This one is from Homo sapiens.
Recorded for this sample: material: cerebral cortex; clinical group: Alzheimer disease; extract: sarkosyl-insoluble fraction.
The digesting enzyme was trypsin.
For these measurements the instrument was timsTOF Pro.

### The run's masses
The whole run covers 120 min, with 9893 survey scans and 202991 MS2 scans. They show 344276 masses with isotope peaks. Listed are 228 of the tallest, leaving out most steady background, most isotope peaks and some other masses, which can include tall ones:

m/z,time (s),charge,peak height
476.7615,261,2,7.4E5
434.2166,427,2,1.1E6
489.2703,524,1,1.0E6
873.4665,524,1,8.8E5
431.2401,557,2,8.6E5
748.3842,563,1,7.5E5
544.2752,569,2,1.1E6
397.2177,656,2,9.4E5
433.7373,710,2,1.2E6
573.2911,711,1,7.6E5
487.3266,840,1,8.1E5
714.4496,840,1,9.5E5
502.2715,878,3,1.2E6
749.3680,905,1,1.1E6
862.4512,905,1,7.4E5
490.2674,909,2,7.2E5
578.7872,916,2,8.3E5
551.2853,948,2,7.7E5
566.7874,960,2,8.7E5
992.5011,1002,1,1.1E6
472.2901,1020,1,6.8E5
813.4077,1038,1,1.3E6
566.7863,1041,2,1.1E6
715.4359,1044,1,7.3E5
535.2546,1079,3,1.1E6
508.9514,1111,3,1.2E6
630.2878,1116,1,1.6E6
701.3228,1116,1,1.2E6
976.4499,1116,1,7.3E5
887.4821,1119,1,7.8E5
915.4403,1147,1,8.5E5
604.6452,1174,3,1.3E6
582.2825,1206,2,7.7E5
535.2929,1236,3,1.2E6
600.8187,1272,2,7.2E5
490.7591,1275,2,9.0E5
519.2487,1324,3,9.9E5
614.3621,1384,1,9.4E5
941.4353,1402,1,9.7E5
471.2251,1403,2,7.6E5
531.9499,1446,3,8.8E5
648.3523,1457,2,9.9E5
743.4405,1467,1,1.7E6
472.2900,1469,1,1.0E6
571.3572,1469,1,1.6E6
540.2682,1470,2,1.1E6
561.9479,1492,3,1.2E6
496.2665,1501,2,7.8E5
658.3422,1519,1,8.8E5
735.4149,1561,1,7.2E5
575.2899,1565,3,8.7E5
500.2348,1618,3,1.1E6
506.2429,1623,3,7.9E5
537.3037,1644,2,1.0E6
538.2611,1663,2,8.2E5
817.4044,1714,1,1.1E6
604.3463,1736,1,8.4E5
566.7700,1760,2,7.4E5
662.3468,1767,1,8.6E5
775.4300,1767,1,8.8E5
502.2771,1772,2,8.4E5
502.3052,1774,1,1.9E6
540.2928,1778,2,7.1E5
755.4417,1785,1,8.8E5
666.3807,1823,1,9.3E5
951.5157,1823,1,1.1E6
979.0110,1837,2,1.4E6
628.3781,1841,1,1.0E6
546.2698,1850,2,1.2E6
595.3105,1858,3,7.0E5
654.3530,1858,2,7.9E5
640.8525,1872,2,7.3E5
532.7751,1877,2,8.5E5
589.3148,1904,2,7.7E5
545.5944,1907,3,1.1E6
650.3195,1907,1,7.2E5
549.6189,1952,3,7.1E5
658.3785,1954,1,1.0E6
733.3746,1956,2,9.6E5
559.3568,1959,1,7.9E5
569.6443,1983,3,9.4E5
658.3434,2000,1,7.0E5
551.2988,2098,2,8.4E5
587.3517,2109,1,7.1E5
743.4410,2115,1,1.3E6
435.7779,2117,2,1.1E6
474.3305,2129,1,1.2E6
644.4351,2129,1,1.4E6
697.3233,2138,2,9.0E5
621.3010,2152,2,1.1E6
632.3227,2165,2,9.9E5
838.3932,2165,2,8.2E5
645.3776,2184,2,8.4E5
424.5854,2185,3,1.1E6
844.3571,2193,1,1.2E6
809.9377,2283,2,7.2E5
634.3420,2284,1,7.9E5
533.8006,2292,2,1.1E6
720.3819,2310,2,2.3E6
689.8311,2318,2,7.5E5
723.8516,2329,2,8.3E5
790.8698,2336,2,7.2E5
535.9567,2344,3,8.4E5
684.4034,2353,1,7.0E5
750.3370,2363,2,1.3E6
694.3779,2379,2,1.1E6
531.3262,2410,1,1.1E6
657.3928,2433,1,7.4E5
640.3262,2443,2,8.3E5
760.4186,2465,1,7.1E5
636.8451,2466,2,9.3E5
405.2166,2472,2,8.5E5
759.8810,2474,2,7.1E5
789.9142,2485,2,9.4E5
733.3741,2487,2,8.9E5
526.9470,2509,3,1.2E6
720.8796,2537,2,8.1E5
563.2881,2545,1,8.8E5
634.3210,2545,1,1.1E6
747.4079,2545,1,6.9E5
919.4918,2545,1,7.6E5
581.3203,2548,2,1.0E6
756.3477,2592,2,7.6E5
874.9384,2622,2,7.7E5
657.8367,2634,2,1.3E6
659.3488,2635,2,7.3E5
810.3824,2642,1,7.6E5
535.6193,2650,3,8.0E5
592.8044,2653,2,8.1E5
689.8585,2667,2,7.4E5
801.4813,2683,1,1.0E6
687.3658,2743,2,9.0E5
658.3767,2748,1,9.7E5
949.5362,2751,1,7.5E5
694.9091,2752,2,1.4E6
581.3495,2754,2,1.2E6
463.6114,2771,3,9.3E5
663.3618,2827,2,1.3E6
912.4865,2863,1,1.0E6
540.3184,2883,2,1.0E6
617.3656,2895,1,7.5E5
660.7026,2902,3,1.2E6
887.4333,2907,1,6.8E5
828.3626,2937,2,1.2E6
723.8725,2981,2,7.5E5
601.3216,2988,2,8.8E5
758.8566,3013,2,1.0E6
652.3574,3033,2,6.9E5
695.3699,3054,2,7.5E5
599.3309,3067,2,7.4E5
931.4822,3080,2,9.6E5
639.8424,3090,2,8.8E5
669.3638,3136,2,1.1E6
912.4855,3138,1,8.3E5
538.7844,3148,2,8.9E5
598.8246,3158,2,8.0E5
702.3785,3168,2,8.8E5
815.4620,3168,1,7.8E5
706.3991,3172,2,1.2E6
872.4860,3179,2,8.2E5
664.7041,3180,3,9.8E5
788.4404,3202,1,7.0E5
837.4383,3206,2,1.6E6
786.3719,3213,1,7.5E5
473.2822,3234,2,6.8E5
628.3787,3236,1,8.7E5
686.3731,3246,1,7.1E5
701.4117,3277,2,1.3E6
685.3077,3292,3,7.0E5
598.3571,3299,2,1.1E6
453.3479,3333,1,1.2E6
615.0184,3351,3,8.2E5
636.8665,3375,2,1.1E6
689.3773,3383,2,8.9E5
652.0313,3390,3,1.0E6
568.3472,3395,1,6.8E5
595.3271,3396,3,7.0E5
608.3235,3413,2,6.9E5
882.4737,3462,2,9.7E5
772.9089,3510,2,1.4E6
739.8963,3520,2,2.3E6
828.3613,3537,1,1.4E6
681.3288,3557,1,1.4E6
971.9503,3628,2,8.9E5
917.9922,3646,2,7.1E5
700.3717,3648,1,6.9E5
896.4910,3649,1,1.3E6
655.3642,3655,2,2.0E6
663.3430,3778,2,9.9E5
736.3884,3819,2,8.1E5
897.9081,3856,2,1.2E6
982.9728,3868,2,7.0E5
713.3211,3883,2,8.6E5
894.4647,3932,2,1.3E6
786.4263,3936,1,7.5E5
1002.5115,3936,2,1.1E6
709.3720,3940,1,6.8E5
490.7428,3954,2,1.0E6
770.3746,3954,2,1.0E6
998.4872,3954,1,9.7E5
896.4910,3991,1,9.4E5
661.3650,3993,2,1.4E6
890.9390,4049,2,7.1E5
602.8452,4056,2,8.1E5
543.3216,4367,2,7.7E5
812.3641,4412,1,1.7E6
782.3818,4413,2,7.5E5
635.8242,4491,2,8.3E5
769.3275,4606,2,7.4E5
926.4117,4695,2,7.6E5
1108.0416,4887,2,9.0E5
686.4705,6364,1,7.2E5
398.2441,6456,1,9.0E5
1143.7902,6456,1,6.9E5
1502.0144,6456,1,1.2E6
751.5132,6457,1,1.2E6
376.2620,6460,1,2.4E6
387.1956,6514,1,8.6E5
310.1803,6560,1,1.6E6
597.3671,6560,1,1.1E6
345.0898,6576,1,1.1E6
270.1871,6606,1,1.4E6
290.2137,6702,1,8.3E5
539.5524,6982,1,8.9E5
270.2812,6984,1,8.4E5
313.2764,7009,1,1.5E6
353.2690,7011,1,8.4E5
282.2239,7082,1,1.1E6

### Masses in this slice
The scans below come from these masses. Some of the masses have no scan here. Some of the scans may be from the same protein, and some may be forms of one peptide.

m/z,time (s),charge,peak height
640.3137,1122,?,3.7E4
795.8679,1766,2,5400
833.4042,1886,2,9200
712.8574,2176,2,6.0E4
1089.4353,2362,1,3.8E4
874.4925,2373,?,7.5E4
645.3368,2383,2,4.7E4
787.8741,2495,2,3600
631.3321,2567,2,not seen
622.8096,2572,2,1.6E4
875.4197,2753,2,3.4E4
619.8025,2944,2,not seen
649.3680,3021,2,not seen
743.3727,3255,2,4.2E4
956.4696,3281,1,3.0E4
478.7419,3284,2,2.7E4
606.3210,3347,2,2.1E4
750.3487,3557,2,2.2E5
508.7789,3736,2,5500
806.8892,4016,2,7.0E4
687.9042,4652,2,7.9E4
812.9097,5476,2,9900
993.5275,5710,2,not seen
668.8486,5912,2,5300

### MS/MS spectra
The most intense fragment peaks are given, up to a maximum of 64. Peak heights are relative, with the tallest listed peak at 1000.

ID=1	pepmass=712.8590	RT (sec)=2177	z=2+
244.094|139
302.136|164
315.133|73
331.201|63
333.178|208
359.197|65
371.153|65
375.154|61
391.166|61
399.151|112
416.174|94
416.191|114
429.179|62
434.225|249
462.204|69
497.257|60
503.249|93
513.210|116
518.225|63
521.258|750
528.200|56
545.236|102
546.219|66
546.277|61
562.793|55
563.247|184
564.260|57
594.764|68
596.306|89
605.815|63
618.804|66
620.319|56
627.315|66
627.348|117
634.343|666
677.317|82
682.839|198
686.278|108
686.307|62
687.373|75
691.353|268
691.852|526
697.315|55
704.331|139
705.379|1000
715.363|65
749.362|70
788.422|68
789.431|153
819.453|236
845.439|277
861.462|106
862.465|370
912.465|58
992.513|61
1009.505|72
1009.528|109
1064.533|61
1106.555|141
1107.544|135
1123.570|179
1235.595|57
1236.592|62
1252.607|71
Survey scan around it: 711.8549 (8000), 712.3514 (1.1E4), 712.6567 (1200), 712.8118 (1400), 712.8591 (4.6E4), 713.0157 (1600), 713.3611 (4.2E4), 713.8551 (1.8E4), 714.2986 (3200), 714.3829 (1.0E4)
First choice: TAENFR(cit)ALSTGEK
Conf.: 90%
Next best: none in contention
Source protein: Peptidyl-prolyl cis-trans isomerase A (PPIA, P62937) (or a close relative)
Assignments:
333.178,y3
434.225,y4
521.258,y5
634.343,y6
705.379,y7
862.465,y8
1009.528,y9
1123.570,y10
1252.607,y11
302.136,b3
416.174,b4
563.247,b5
503.249,y5-18
687.373,y7-18
845.439,y8-17
992.513,y9-17
1106.555,y10-17
1235.595,y11-17
399.151,b4-17
545.236,b5-18
546.219,b5-17
704.331,precursor-17^2+
244.094,internal EN
375.154,internal STGE
1236.592,y11-17 iso1

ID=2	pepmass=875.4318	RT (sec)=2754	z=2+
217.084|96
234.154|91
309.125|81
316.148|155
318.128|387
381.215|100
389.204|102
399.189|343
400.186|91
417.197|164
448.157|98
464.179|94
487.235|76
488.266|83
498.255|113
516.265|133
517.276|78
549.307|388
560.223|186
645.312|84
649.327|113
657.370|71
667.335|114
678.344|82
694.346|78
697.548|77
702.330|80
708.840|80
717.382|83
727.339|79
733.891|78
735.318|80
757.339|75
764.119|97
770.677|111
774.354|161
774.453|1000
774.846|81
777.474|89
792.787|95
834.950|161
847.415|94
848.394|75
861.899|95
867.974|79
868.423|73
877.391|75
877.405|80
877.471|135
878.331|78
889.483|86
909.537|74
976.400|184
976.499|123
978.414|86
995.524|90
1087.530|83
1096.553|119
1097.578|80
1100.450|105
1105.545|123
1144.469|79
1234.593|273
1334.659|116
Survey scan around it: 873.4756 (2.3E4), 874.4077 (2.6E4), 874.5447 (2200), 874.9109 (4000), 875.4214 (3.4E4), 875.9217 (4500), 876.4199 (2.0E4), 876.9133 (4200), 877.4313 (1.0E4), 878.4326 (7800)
First choice: SETVVEESDPKPAFSK
Conf.: 99%
Next best: none in contention
Source protein: Volume-regulated anion channel subunit LRRC8A (LRRC8A, Q8IWT6)
Assignments:
381.215,y3
549.307,y5
774.453,y7
889.483,y8
976.499,y9
1105.545,y10
1234.593,y11
667.335,y12^2+
217.084,b2
318.128,b3
417.197,b4
516.265,b5
645.312,b6
774.354,b7
976.400,b9
1087.530,y10-18
399.189,b4-18
498.255,b5-18
389.204,a4

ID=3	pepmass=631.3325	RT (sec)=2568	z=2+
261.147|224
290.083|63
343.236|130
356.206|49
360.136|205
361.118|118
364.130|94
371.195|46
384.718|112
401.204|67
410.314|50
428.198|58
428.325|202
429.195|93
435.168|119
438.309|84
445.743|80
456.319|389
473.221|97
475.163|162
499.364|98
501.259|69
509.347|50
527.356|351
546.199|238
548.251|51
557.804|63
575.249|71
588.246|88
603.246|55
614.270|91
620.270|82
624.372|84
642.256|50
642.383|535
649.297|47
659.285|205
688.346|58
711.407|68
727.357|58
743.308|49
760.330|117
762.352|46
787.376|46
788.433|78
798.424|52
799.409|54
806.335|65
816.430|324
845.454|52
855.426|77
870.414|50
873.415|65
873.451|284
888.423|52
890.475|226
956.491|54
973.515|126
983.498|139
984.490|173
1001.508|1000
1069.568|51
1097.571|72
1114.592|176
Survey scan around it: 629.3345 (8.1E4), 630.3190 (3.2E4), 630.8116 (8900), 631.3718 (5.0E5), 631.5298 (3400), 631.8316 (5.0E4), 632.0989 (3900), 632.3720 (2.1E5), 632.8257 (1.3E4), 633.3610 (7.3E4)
First choice: KITIADC(pam)GQLE
Conf.: 99%
Next best: none in contention
Source protein: Peptidyl-prolyl cis-trans isomerase A (PPIA, P62937)
Assignments:
261.147,y2
620.270,y5
806.335,y7
343.236,b3
456.319,b4
527.356,b5
642.383,b6
816.430,b7
873.451,b8
1001.508,b9
501.259,b9^2+
1114.592,b10
557.804,b10^2+
371.195,y3-18
429.195,y4-17
603.246,y5-17
438.309,b4-18
509.347,b5-18
624.372,b6-18
798.424,b7-18
799.409,b7-17
983.498,b9-18
984.490,b9-17
1097.571,b10-17
428.325,a4
499.364,a5
788.433,a7
845.454,a8
973.515,a9
290.083,internal DC(pam)
360.136,internal C(pam)GQ
361.118,internal ADC(pam)
401.204,internal TIAD
473.221,internal C(pam)GQL
475.163,internal DC(pam)GQ

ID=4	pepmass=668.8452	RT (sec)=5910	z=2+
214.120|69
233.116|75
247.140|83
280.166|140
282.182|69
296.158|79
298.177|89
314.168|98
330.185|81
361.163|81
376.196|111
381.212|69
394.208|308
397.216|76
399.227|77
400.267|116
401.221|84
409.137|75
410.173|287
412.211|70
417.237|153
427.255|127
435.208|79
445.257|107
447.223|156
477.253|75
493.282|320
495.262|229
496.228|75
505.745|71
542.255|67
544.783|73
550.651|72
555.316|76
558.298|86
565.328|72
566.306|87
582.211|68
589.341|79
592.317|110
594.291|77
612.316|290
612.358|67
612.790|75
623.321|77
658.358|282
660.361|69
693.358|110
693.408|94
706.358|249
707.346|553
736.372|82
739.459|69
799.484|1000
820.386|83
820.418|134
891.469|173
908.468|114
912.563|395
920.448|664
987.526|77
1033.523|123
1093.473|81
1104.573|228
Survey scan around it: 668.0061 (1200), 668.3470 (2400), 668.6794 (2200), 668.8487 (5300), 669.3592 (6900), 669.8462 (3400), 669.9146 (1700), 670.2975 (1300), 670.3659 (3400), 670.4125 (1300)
First choice: VNPTVFFDIAVD
Conf.: 99%
Next best: none in contention
Source protein: Peptidyl-prolyl cis-trans isomerase A (PPIA, P62937)
Assignments:
233.116,y2
417.237,y4
214.120,b2
412.211,b4
658.358,b6
920.448,b8
1033.523,b9
1104.573,b10
399.227,y4-18
394.208,b4-18
493.282,b5-18
280.166,internal PTV-18
298.177,internal PTV
410.173,internal FFD
447.223,internal FDIA
495.262,internal TVFF
592.317,internal PTVFF
707.346,internal PTVFFD

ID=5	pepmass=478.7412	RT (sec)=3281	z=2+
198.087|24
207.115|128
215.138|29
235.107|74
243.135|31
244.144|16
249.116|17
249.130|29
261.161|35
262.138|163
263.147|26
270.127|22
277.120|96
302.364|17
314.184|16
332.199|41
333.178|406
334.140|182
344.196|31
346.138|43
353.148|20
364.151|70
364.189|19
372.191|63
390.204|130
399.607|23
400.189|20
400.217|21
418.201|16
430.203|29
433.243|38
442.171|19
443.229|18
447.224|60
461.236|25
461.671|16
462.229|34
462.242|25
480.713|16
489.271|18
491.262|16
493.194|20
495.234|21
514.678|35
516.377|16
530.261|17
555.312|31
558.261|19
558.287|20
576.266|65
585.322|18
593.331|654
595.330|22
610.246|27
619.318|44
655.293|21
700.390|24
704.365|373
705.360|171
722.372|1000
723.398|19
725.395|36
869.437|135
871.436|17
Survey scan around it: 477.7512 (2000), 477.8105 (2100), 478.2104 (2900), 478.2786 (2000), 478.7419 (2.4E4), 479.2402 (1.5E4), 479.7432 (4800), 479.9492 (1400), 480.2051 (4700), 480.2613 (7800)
First choice: SFELFADK
Conf.: 95%
Next best: none in contention
Source protein: Peptidyl-prolyl cis-trans isomerase A (PPIA, P62937)
Assignments:
262.138,y2
333.178,y3
593.331,y5
722.372,y6
869.437,y7
235.107,b2
364.151,b3
462.229,y4-18
704.365,y6-18
346.138,b3-18
207.115,a2
215.138,internal EL-28
243.135,internal EL
261.161,internal LF
277.120,internal FE
332.199,internal LFA
334.140,internal FAD
372.191,internal FEL-18
390.204,internal FEL
447.224,internal LFAD
461.236,internal ELFA

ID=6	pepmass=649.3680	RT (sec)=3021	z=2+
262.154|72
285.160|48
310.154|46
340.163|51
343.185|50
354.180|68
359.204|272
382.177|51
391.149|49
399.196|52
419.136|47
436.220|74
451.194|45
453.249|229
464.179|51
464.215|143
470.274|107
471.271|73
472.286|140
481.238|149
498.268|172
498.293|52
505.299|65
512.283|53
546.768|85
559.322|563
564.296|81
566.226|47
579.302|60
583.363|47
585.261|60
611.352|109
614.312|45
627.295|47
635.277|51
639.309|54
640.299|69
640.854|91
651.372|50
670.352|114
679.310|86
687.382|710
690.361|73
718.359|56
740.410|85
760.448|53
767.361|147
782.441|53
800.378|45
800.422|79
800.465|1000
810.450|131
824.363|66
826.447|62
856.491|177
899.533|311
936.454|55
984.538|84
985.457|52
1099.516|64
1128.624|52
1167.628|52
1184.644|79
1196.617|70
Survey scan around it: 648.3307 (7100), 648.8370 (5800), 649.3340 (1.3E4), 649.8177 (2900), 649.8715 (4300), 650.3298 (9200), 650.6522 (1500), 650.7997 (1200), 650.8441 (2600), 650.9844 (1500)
First choice: LGNNVLQSLPSR
Conf.: 99%
Next best: none in contention
Source protein: Volume-regulated anion channel subunit LRRC8A (LRRC8A, Q8IWT6)
Assignments:
262.154,y2
359.204,y3
472.286,y4
559.322,y5
687.382,y6
800.465,y7
899.533,y8
1184.644,y11
285.160,b3
399.196,b4
498.268,b5
611.352,b6
826.447,b8
670.352,y6-17
498.293,y9-18^2+
1167.628,y11-17
382.177,b4-17
481.238,b5-17
470.274,a5
640.854,precursor-17^2+

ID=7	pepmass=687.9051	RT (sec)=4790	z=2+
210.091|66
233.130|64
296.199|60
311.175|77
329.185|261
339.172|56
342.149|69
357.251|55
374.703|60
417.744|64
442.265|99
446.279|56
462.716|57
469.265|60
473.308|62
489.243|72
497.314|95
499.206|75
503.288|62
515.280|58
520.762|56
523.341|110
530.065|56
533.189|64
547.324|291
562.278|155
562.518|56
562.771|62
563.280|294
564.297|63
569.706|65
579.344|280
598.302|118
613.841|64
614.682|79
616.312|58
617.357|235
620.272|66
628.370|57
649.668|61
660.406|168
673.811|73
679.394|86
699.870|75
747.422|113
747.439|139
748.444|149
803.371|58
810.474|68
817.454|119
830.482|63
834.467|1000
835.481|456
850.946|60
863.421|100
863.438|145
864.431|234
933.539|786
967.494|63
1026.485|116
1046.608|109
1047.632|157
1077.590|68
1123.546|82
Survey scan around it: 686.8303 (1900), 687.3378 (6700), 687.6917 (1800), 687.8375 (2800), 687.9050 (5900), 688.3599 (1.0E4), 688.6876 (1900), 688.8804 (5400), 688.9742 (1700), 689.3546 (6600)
First choice: ISQIVSSITASLR
Conf.: 99%
Next best: none in contention
Source protein: Tubulin alpha-1B chain (TUBA1B, P68363) (or a close relative)
Assignments:
446.279,y4
547.324,y5
660.406,y6
747.439,y7
834.467,y8
417.744,y8^2+
933.539,y9
1046.608,y10
329.185,b3
442.265,b4
628.370,b6
817.454,y8-17
311.175,b3-18
810.474,b8-18
679.394,precursor-17^2+

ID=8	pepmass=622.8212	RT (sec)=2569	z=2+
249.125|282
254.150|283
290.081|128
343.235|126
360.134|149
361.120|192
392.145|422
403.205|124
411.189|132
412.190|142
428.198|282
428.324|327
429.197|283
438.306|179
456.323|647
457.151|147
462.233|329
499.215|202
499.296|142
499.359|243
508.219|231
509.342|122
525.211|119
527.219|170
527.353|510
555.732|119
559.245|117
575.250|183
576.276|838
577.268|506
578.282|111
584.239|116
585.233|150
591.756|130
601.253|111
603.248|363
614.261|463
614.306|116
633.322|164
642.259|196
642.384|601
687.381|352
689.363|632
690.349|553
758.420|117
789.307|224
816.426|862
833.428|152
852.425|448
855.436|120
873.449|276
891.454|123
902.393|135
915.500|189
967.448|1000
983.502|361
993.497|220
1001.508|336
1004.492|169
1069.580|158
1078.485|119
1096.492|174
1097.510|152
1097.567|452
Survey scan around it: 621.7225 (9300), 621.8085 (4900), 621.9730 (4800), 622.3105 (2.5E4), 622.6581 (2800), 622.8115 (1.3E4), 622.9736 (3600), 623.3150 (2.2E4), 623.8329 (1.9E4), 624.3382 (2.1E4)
First choice: KITIADC(pam)GQ(-nh3)LE
Conf.: 30%
Next best: none in contention
Source protein: Peptidyl-prolyl cis-trans isomerase A (PPIA, P62937), if the peptide is right
Assignments:
429.197,y4
603.248,y5
789.307,y7
902.393,y8
343.235,b3
456.323,b4
527.353,b5
642.384,b6
816.426,b7
873.449,b8
1097.567,b10
411.189,y4-18
585.233,y5-18
438.306,b4-18
509.342,b5-18
855.436,b8-18
967.448,b9-17
428.324,a4
499.359,a5
614.306,precursor-17^2+
361.120,internal ADC(pam)

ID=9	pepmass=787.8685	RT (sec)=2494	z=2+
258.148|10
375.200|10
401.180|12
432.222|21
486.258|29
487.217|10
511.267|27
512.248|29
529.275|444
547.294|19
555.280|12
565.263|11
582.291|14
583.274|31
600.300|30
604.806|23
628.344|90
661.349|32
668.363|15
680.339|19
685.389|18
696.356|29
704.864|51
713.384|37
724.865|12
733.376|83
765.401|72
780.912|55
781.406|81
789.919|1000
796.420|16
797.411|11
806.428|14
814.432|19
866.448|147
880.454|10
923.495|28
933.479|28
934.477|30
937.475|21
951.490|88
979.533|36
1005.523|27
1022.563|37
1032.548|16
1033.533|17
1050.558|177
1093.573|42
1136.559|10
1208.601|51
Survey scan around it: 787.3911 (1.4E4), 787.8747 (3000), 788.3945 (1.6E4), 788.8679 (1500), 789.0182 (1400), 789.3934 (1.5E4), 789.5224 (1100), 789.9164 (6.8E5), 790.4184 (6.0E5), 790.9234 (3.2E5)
First choice: YTC(pam)MAQTVVDSASK
Conf.: 90%
Next best: none in contention
Source protein: Contactin-2 (CNTN2, Q02246)
Assignments:
806.428,y8
934.477,y9
1005.523,y10
1136.559,y11

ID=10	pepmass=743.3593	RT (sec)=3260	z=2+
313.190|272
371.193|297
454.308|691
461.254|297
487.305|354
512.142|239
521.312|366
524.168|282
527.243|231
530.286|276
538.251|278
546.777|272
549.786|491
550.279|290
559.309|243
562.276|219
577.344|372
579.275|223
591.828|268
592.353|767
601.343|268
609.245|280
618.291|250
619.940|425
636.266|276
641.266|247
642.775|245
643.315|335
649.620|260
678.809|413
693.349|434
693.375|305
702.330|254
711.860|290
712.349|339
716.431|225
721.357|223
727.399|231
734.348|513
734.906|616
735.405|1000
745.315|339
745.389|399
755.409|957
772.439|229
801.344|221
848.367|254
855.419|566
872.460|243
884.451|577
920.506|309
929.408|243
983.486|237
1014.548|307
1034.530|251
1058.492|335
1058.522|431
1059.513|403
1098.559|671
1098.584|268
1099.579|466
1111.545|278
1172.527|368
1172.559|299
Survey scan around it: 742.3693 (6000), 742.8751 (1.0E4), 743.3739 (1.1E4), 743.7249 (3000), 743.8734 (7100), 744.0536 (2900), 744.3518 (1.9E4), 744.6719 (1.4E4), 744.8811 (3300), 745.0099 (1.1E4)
First choice: AIENC(pam)EYAFNLK
Conf.: 99%
Next best: none in contention
Source protein: Mothers against decapentaplegic homolog 2 (SMAD2, Q15796)
Assignments:
521.312,y4
592.353,y5
755.409,y6
884.451,y7
1058.492,y8
1172.527,y9
642.775,y10-17^2+
734.348,precursor-18^2+

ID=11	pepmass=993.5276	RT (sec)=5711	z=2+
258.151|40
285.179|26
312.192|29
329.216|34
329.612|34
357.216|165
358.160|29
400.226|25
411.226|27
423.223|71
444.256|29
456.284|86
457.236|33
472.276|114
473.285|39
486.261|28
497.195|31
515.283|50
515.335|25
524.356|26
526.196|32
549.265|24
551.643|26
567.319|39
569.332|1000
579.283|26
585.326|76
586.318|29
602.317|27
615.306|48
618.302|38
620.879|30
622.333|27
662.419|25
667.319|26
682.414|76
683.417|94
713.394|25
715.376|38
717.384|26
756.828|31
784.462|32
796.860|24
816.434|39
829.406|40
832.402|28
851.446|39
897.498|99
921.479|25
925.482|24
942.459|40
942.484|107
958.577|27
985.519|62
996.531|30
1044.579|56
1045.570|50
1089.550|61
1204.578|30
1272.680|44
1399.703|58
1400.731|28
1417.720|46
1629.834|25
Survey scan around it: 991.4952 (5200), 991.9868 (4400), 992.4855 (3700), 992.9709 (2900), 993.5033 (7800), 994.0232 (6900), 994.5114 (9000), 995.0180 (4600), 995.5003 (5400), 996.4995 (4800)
First choice: SGLVVEEDLFNTLPPEVK
Conf.: 99%
Next best: none in contention
Source protein: Volume-regulated anion channel subunit LRRC8A (LRRC8A, Q8IWT6)
Assignments:
472.276,y4
569.332,y5
682.414,y6
897.498,y8
1044.579,y9
1272.680,y11
1629.834,y14
357.216,b4
456.284,b5
585.326,b6
829.406,b8
942.484,b9
1089.550,b10
1417.720,b13
567.319,b6-18
1399.703,b13-18
312.192,internal TLP
358.160,internal VEE
423.223,internal PPEV

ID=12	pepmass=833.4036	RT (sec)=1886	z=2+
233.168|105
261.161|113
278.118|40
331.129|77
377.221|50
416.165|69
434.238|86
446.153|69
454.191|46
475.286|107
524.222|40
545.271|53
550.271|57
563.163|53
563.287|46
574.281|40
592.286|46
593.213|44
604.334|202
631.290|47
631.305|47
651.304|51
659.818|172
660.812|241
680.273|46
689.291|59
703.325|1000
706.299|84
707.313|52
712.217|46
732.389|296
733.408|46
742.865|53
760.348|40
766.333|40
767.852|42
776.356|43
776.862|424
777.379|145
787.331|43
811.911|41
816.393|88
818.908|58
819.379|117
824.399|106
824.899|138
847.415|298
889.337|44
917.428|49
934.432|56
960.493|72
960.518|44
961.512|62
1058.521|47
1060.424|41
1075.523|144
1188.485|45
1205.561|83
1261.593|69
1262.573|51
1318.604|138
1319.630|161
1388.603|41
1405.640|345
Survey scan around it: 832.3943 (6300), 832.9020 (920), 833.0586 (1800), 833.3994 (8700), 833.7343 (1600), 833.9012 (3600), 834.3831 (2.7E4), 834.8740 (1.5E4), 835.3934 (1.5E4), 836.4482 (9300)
First choice: IFSGGEDLDQEEKAK
Conf.: 99%
Next best: none in contention
Source protein: Uncharacterized protein KIAA0513 (KIAA0513, O60268)
Assignments:
475.286,y4
604.334,y5
732.389,y6
847.415,y7
960.493,y8
1075.523,y9
1261.593,y11
631.305,y11^2+
1318.604,y12
659.818,y12^2+
1405.640,y13
703.325,y13^2+
776.862,y14^2+
261.161,b2
706.299,b7
819.379,b8
934.432,b9
760.348,b14^2+
1058.521,y9-17
651.304,y12-17^2+
1388.603,y13-17
767.852,y14-18^2+
233.168,a2
824.399,precursor-18^2+
824.899,precursor-17^2+

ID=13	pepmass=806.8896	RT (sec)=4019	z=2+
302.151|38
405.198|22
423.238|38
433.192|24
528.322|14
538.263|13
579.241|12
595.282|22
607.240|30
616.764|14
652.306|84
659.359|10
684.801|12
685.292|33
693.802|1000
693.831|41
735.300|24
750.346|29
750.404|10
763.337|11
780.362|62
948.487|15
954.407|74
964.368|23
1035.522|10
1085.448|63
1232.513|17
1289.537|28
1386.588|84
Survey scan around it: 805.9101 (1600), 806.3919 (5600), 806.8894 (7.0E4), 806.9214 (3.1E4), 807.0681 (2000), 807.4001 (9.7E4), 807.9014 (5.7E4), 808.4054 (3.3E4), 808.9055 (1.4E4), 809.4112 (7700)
First choice: IIPGFMC(pam)QGGDFTR
Conf.: 99%
Next best: none in contention
Source protein: Peptidyl-prolyl cis-trans isomerase A (PPIA, P62937) (or a close relative)
Assignments:
423.238,y3
538.263,y4
595.282,y5
652.306,y6
780.362,y7
954.407,y8
1085.448,y9
1232.513,y10
616.764,y10^2+
1289.537,y11
1386.588,y12
693.802,y12^2+
750.346,y13^2+
528.322,b5
659.359,b6
763.337,y7-17
684.801,y12-18^2+
685.292,y12-17^2+
302.151,internal PGF
433.192,internal PGFM
607.240,internal PGFMC(pam)
735.300,internal PGFMC(pam)Q

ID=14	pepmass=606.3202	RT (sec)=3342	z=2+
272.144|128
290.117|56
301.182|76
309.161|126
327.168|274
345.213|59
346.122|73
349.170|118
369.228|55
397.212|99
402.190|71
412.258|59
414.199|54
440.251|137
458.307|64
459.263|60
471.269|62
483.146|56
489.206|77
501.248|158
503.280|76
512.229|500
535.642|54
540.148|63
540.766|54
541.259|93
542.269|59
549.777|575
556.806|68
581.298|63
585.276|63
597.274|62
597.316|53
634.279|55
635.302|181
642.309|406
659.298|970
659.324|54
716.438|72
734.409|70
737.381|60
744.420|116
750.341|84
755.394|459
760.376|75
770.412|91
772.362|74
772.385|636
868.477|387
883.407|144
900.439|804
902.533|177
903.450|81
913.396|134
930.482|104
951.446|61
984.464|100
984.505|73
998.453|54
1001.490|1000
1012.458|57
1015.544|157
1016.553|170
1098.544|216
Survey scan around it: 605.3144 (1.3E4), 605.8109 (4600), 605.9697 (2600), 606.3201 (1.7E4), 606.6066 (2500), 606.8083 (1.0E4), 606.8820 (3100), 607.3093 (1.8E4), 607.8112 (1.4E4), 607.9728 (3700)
First choice: IPTQLFYC(pam)R
Conf.: 99%
Next best: none in contention
Source protein: Volume-regulated anion channel subunit LRRC8A (LRRC8A, Q8IWT6)
Assignments:
349.170,y2
512.229,y3
659.298,y4
772.385,y5
900.439,y6
1001.490,y7
501.248,y7^2+
1098.544,y8
549.777,y8^2+
440.251,b4
883.407,y6-17
984.464,y7-17
540.766,y8-18^2+
541.259,y8-17^2+
412.258,a4
597.316,precursor-18^2+
327.168,internal PTQ

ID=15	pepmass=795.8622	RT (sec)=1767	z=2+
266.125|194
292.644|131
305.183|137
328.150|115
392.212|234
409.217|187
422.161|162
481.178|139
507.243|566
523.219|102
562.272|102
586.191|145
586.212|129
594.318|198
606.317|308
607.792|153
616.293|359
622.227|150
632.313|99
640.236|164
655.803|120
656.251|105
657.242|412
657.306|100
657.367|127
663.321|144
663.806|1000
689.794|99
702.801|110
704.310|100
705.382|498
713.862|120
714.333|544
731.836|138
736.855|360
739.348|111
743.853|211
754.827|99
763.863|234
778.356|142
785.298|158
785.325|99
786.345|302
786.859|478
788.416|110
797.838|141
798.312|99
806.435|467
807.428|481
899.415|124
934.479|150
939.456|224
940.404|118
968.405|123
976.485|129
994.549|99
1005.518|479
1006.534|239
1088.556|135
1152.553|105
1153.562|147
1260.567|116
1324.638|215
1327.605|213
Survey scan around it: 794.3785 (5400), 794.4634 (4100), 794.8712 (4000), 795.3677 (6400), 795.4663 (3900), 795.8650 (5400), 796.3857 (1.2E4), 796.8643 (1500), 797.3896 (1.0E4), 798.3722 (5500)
Compared with scan 9, the neutral mass is about 15.99 Da heavier. Recurring here: that scan's y8, y9 and y10. Shifted by that mass: that scan's y11 to 1152.553.
First choice: YTC(pam)M(ox)AQTVVDSASK
Conf.: 99%
Next best: none in contention
Source protein: Contactin-2 (CNTN2, Q02246)
Assignments:
305.183,y3
392.212,y4
507.243,y5
606.317,y6
705.382,y7
806.435,y8
934.479,y9
1005.518,y10
1152.553,y11
663.806,y12^2+
714.333,y13^2+
586.191,b4
657.242,b5
785.298,b6
788.416,y8-18
1088.556,y11-64
763.863,precursor-64^2+
786.859,precursor-18^2+
1153.562,y11 iso1

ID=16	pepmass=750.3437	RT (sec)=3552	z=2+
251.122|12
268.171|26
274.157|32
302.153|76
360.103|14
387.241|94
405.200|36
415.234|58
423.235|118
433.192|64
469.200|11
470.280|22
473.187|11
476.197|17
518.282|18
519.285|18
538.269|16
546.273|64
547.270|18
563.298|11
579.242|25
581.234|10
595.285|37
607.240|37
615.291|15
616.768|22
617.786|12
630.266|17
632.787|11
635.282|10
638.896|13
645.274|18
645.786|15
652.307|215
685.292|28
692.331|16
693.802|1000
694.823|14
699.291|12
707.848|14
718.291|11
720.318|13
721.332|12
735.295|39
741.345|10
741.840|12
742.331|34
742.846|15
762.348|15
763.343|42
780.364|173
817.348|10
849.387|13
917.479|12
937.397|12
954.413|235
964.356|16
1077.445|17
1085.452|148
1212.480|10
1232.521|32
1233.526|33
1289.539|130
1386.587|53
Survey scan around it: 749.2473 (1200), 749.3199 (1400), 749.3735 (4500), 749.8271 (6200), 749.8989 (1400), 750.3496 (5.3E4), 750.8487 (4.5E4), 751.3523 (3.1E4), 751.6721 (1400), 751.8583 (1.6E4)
Against scan 13, the neutral mass is about 113.09 Da lighter. Recurring here: that scan's y7, y8, y9, y10, y10^2+, y11, y12 and y12^2+. Moved by the same mass: scan 13's b5 to 415.234 (b4 here), b6 to 546.273 (b5 here).
First choice: IPGFMC(pam)QGGDFTR
Conf.: 99%
Next best: none in contention
Source protein: Peptidyl-prolyl cis-trans isomerase A (PPIA, P62937) (or a close relative)
Assignments:
423.235,y3
538.269,y4
595.285,y5
652.307,y6
780.364,y7
954.413,y8
1085.452,y9
1232.521,y10
616.768,y10^2+
1289.539,y11
645.274,y11^2+
1386.587,y12
693.802,y12^2+
415.234,b4
546.273,b5
720.318,b6
1077.445,b10
635.282,y6-17
762.348,y7-18
763.343,y7-17
937.397,y8-17
469.200,y8-17^2+
685.292,y12-17^2+
387.241,a4
518.282,a5
692.331,a6
741.345,precursor-18^2+
741.840,precursor-17^2+
302.153,internal PGF
433.192,internal PGFM
607.240,internal PGFMC(pam)
735.295,internal PGFMC(pam)Q
1233.526,y10 iso1

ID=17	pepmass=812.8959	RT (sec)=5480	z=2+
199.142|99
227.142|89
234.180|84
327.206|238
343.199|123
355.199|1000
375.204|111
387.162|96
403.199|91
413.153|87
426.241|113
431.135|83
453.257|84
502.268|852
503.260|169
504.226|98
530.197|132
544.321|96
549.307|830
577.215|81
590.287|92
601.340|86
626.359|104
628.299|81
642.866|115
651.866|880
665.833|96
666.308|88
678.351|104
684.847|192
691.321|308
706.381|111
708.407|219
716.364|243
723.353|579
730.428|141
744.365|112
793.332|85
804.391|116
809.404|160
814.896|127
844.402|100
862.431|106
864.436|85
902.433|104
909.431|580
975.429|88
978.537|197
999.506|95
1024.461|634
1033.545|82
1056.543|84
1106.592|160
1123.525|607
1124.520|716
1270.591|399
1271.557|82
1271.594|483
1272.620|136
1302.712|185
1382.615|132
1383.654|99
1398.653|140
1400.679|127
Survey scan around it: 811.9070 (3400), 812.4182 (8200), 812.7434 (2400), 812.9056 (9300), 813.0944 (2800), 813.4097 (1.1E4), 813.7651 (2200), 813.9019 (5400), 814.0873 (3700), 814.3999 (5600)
First choice: (+26)-SIQFVDWC(pam)PTGFK
Conf.: 85%
Next best: none in contention
Source protein: Tubulin alpha-1B chain (TUBA1B, P68363) (or a close relative)
Assignments:
549.307,y5
723.353,y6
909.431,y7
1024.461,y8
1123.525,y9
1270.591,y10
1398.653,y11
227.142,b2
355.199,b3
502.268,b4
601.340,b5
716.364,b6
902.433,b7
504.226,y8-17^2+
691.321,y11-17^2+
199.142,a2
327.206,a3
804.391,precursor-17^2+
375.204,internal QFV
403.199,internal PTGF
1124.520,y9 iso1
1271.594,y10 iso1

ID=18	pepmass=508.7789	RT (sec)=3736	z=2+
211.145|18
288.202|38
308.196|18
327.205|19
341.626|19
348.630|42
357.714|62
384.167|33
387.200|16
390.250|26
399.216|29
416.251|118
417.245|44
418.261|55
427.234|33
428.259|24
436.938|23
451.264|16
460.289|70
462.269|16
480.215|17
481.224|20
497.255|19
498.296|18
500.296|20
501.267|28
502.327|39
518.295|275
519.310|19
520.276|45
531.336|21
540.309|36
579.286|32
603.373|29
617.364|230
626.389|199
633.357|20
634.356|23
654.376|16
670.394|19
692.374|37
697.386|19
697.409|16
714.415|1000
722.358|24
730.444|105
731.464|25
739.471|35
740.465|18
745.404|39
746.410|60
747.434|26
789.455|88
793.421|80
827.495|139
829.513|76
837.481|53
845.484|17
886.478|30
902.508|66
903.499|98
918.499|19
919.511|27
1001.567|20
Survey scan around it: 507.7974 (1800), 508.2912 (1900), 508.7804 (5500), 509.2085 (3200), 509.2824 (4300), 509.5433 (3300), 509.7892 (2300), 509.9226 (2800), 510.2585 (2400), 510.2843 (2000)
First choice: (ac)-M(ox)IPVTELR
Conf.: 99%
Next best: none in contention
Source protein: Volume-regulated anion channel subunit LRRC8A (LRRC8A, Q8IWT6)
Assignments:
288.202,y2
417.245,y3
518.295,y4
617.364,y5
714.415,y6
357.714,y6^2+
827.495,y7
501.267,y4-17
697.386,y6-17
211.145,internal IP

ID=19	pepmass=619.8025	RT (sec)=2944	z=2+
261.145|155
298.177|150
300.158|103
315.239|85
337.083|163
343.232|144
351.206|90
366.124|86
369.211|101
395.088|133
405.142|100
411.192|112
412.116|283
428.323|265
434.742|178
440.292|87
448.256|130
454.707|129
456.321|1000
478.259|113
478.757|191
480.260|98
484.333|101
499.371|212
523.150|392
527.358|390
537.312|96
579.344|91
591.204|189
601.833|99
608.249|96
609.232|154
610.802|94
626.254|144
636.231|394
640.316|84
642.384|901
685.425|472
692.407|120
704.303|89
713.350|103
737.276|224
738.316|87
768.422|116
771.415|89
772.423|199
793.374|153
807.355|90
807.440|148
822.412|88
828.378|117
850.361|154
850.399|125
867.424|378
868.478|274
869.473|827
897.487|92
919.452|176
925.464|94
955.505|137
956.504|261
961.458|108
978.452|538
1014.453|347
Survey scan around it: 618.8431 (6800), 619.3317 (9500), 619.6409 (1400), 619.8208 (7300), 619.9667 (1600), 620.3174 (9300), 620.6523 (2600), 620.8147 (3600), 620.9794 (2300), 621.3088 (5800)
Compared with scan 3, this peptide measures about 23.06 Da lighter. Recurring here: scan 3's b3, b4, b5, b6 and y2. Shifted by that mass: that scan's b7 to 793.374, b8 to 850.399, b9 to 978.452.
First choice: KITIADC(triox)GQLE
Conf.: 90%
Next best: none in contention
Source protein: Peptidyl-prolyl cis-trans isomerase A (PPIA, P62937)
Assignments:
261.145,y2
343.232,b3
456.321,b4
527.358,b5
642.384,b6
793.374,b7
850.399,b8
978.452,b9
315.239,a3
428.323,a4
610.802,precursor-18^2+
300.158,internal IAD
337.083,internal C(triox)GQ
395.088,internal ADC(triox)G

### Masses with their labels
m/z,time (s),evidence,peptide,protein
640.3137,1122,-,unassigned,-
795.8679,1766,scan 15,YTC(pam)M(ox)AQTVVDSASK,CNTN2
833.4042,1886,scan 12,IFSGGEDLDQEEKAK,KIAA0513
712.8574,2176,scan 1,TAENFR(cit)ALSTGEK,PPIA (or a close relative)
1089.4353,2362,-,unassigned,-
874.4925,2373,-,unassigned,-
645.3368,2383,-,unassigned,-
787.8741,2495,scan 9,YTC(pam)MAQTVVDSASK,CNTN2
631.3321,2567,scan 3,KITIADC(pam)GQLE,PPIA
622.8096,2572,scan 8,KITIADC(pam)GQ(-nh3)LE (only a guess),"PPIA, if the peptide is right"
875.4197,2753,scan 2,SETVVEESDPKPAFSK,LRRC8A
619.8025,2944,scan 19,KITIADC(triox)GQLE,PPIA
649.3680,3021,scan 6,LGNNVLQSLPSR,LRRC8A
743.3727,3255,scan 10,AIENC(pam)EYAFNLK,SMAD2
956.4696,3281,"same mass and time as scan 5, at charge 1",SFELFADK,PPIA
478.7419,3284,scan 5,SFELFADK,PPIA
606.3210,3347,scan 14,IPTQLFYC(pam)R,LRRC8A
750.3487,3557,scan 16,IPGFMC(pam)QGGDFTR,PPIA (or a close relative)
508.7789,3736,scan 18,(ac)-M(ox)IPVTELR,LRRC8A
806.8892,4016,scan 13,IIPGFMC(pam)QGGDFTR,PPIA (or a close relative)
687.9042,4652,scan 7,ISQIVSSITASLR,TUBA1B (or a close relative)
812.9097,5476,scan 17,(+26)-SIQFVDWC(pam)PTGFK,TUBA1B (or a close relative)
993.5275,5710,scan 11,SGLVVEEDLFNTLPPEVK,LRRC8A
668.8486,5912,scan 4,VNPTVFFDIAVD,PPIA

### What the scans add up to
- Scans 1, 3, 4, 5, 13, 16 and 19: 6 peptides of Peptidyl-prolyl cis-trans isomerase A (PPIA, P62937). These scans cover residues 2-13, 21-28, 32-44, 56-69 and 155-165 of its 165 residues. 3 of the peptides could also come from a close relative. Scan 8 may belong here too.
- Scans 2, 6, 11, 14 and 18: 5 peptides of Volume-regulated anion channel subunit LRRC8A (LRRC8A, Q8IWT6). These scans cover residues 1-8, 174-189, 677-685, 738-749 and 782-799 of its 810 residues.
- Scans 7 and 17: 2 peptides of Tubulin alpha-1B chain (TUBA1B, P68363). These scans cover residues 231-243 and 340-352 of its 451 residues. Each could also come from a close relative.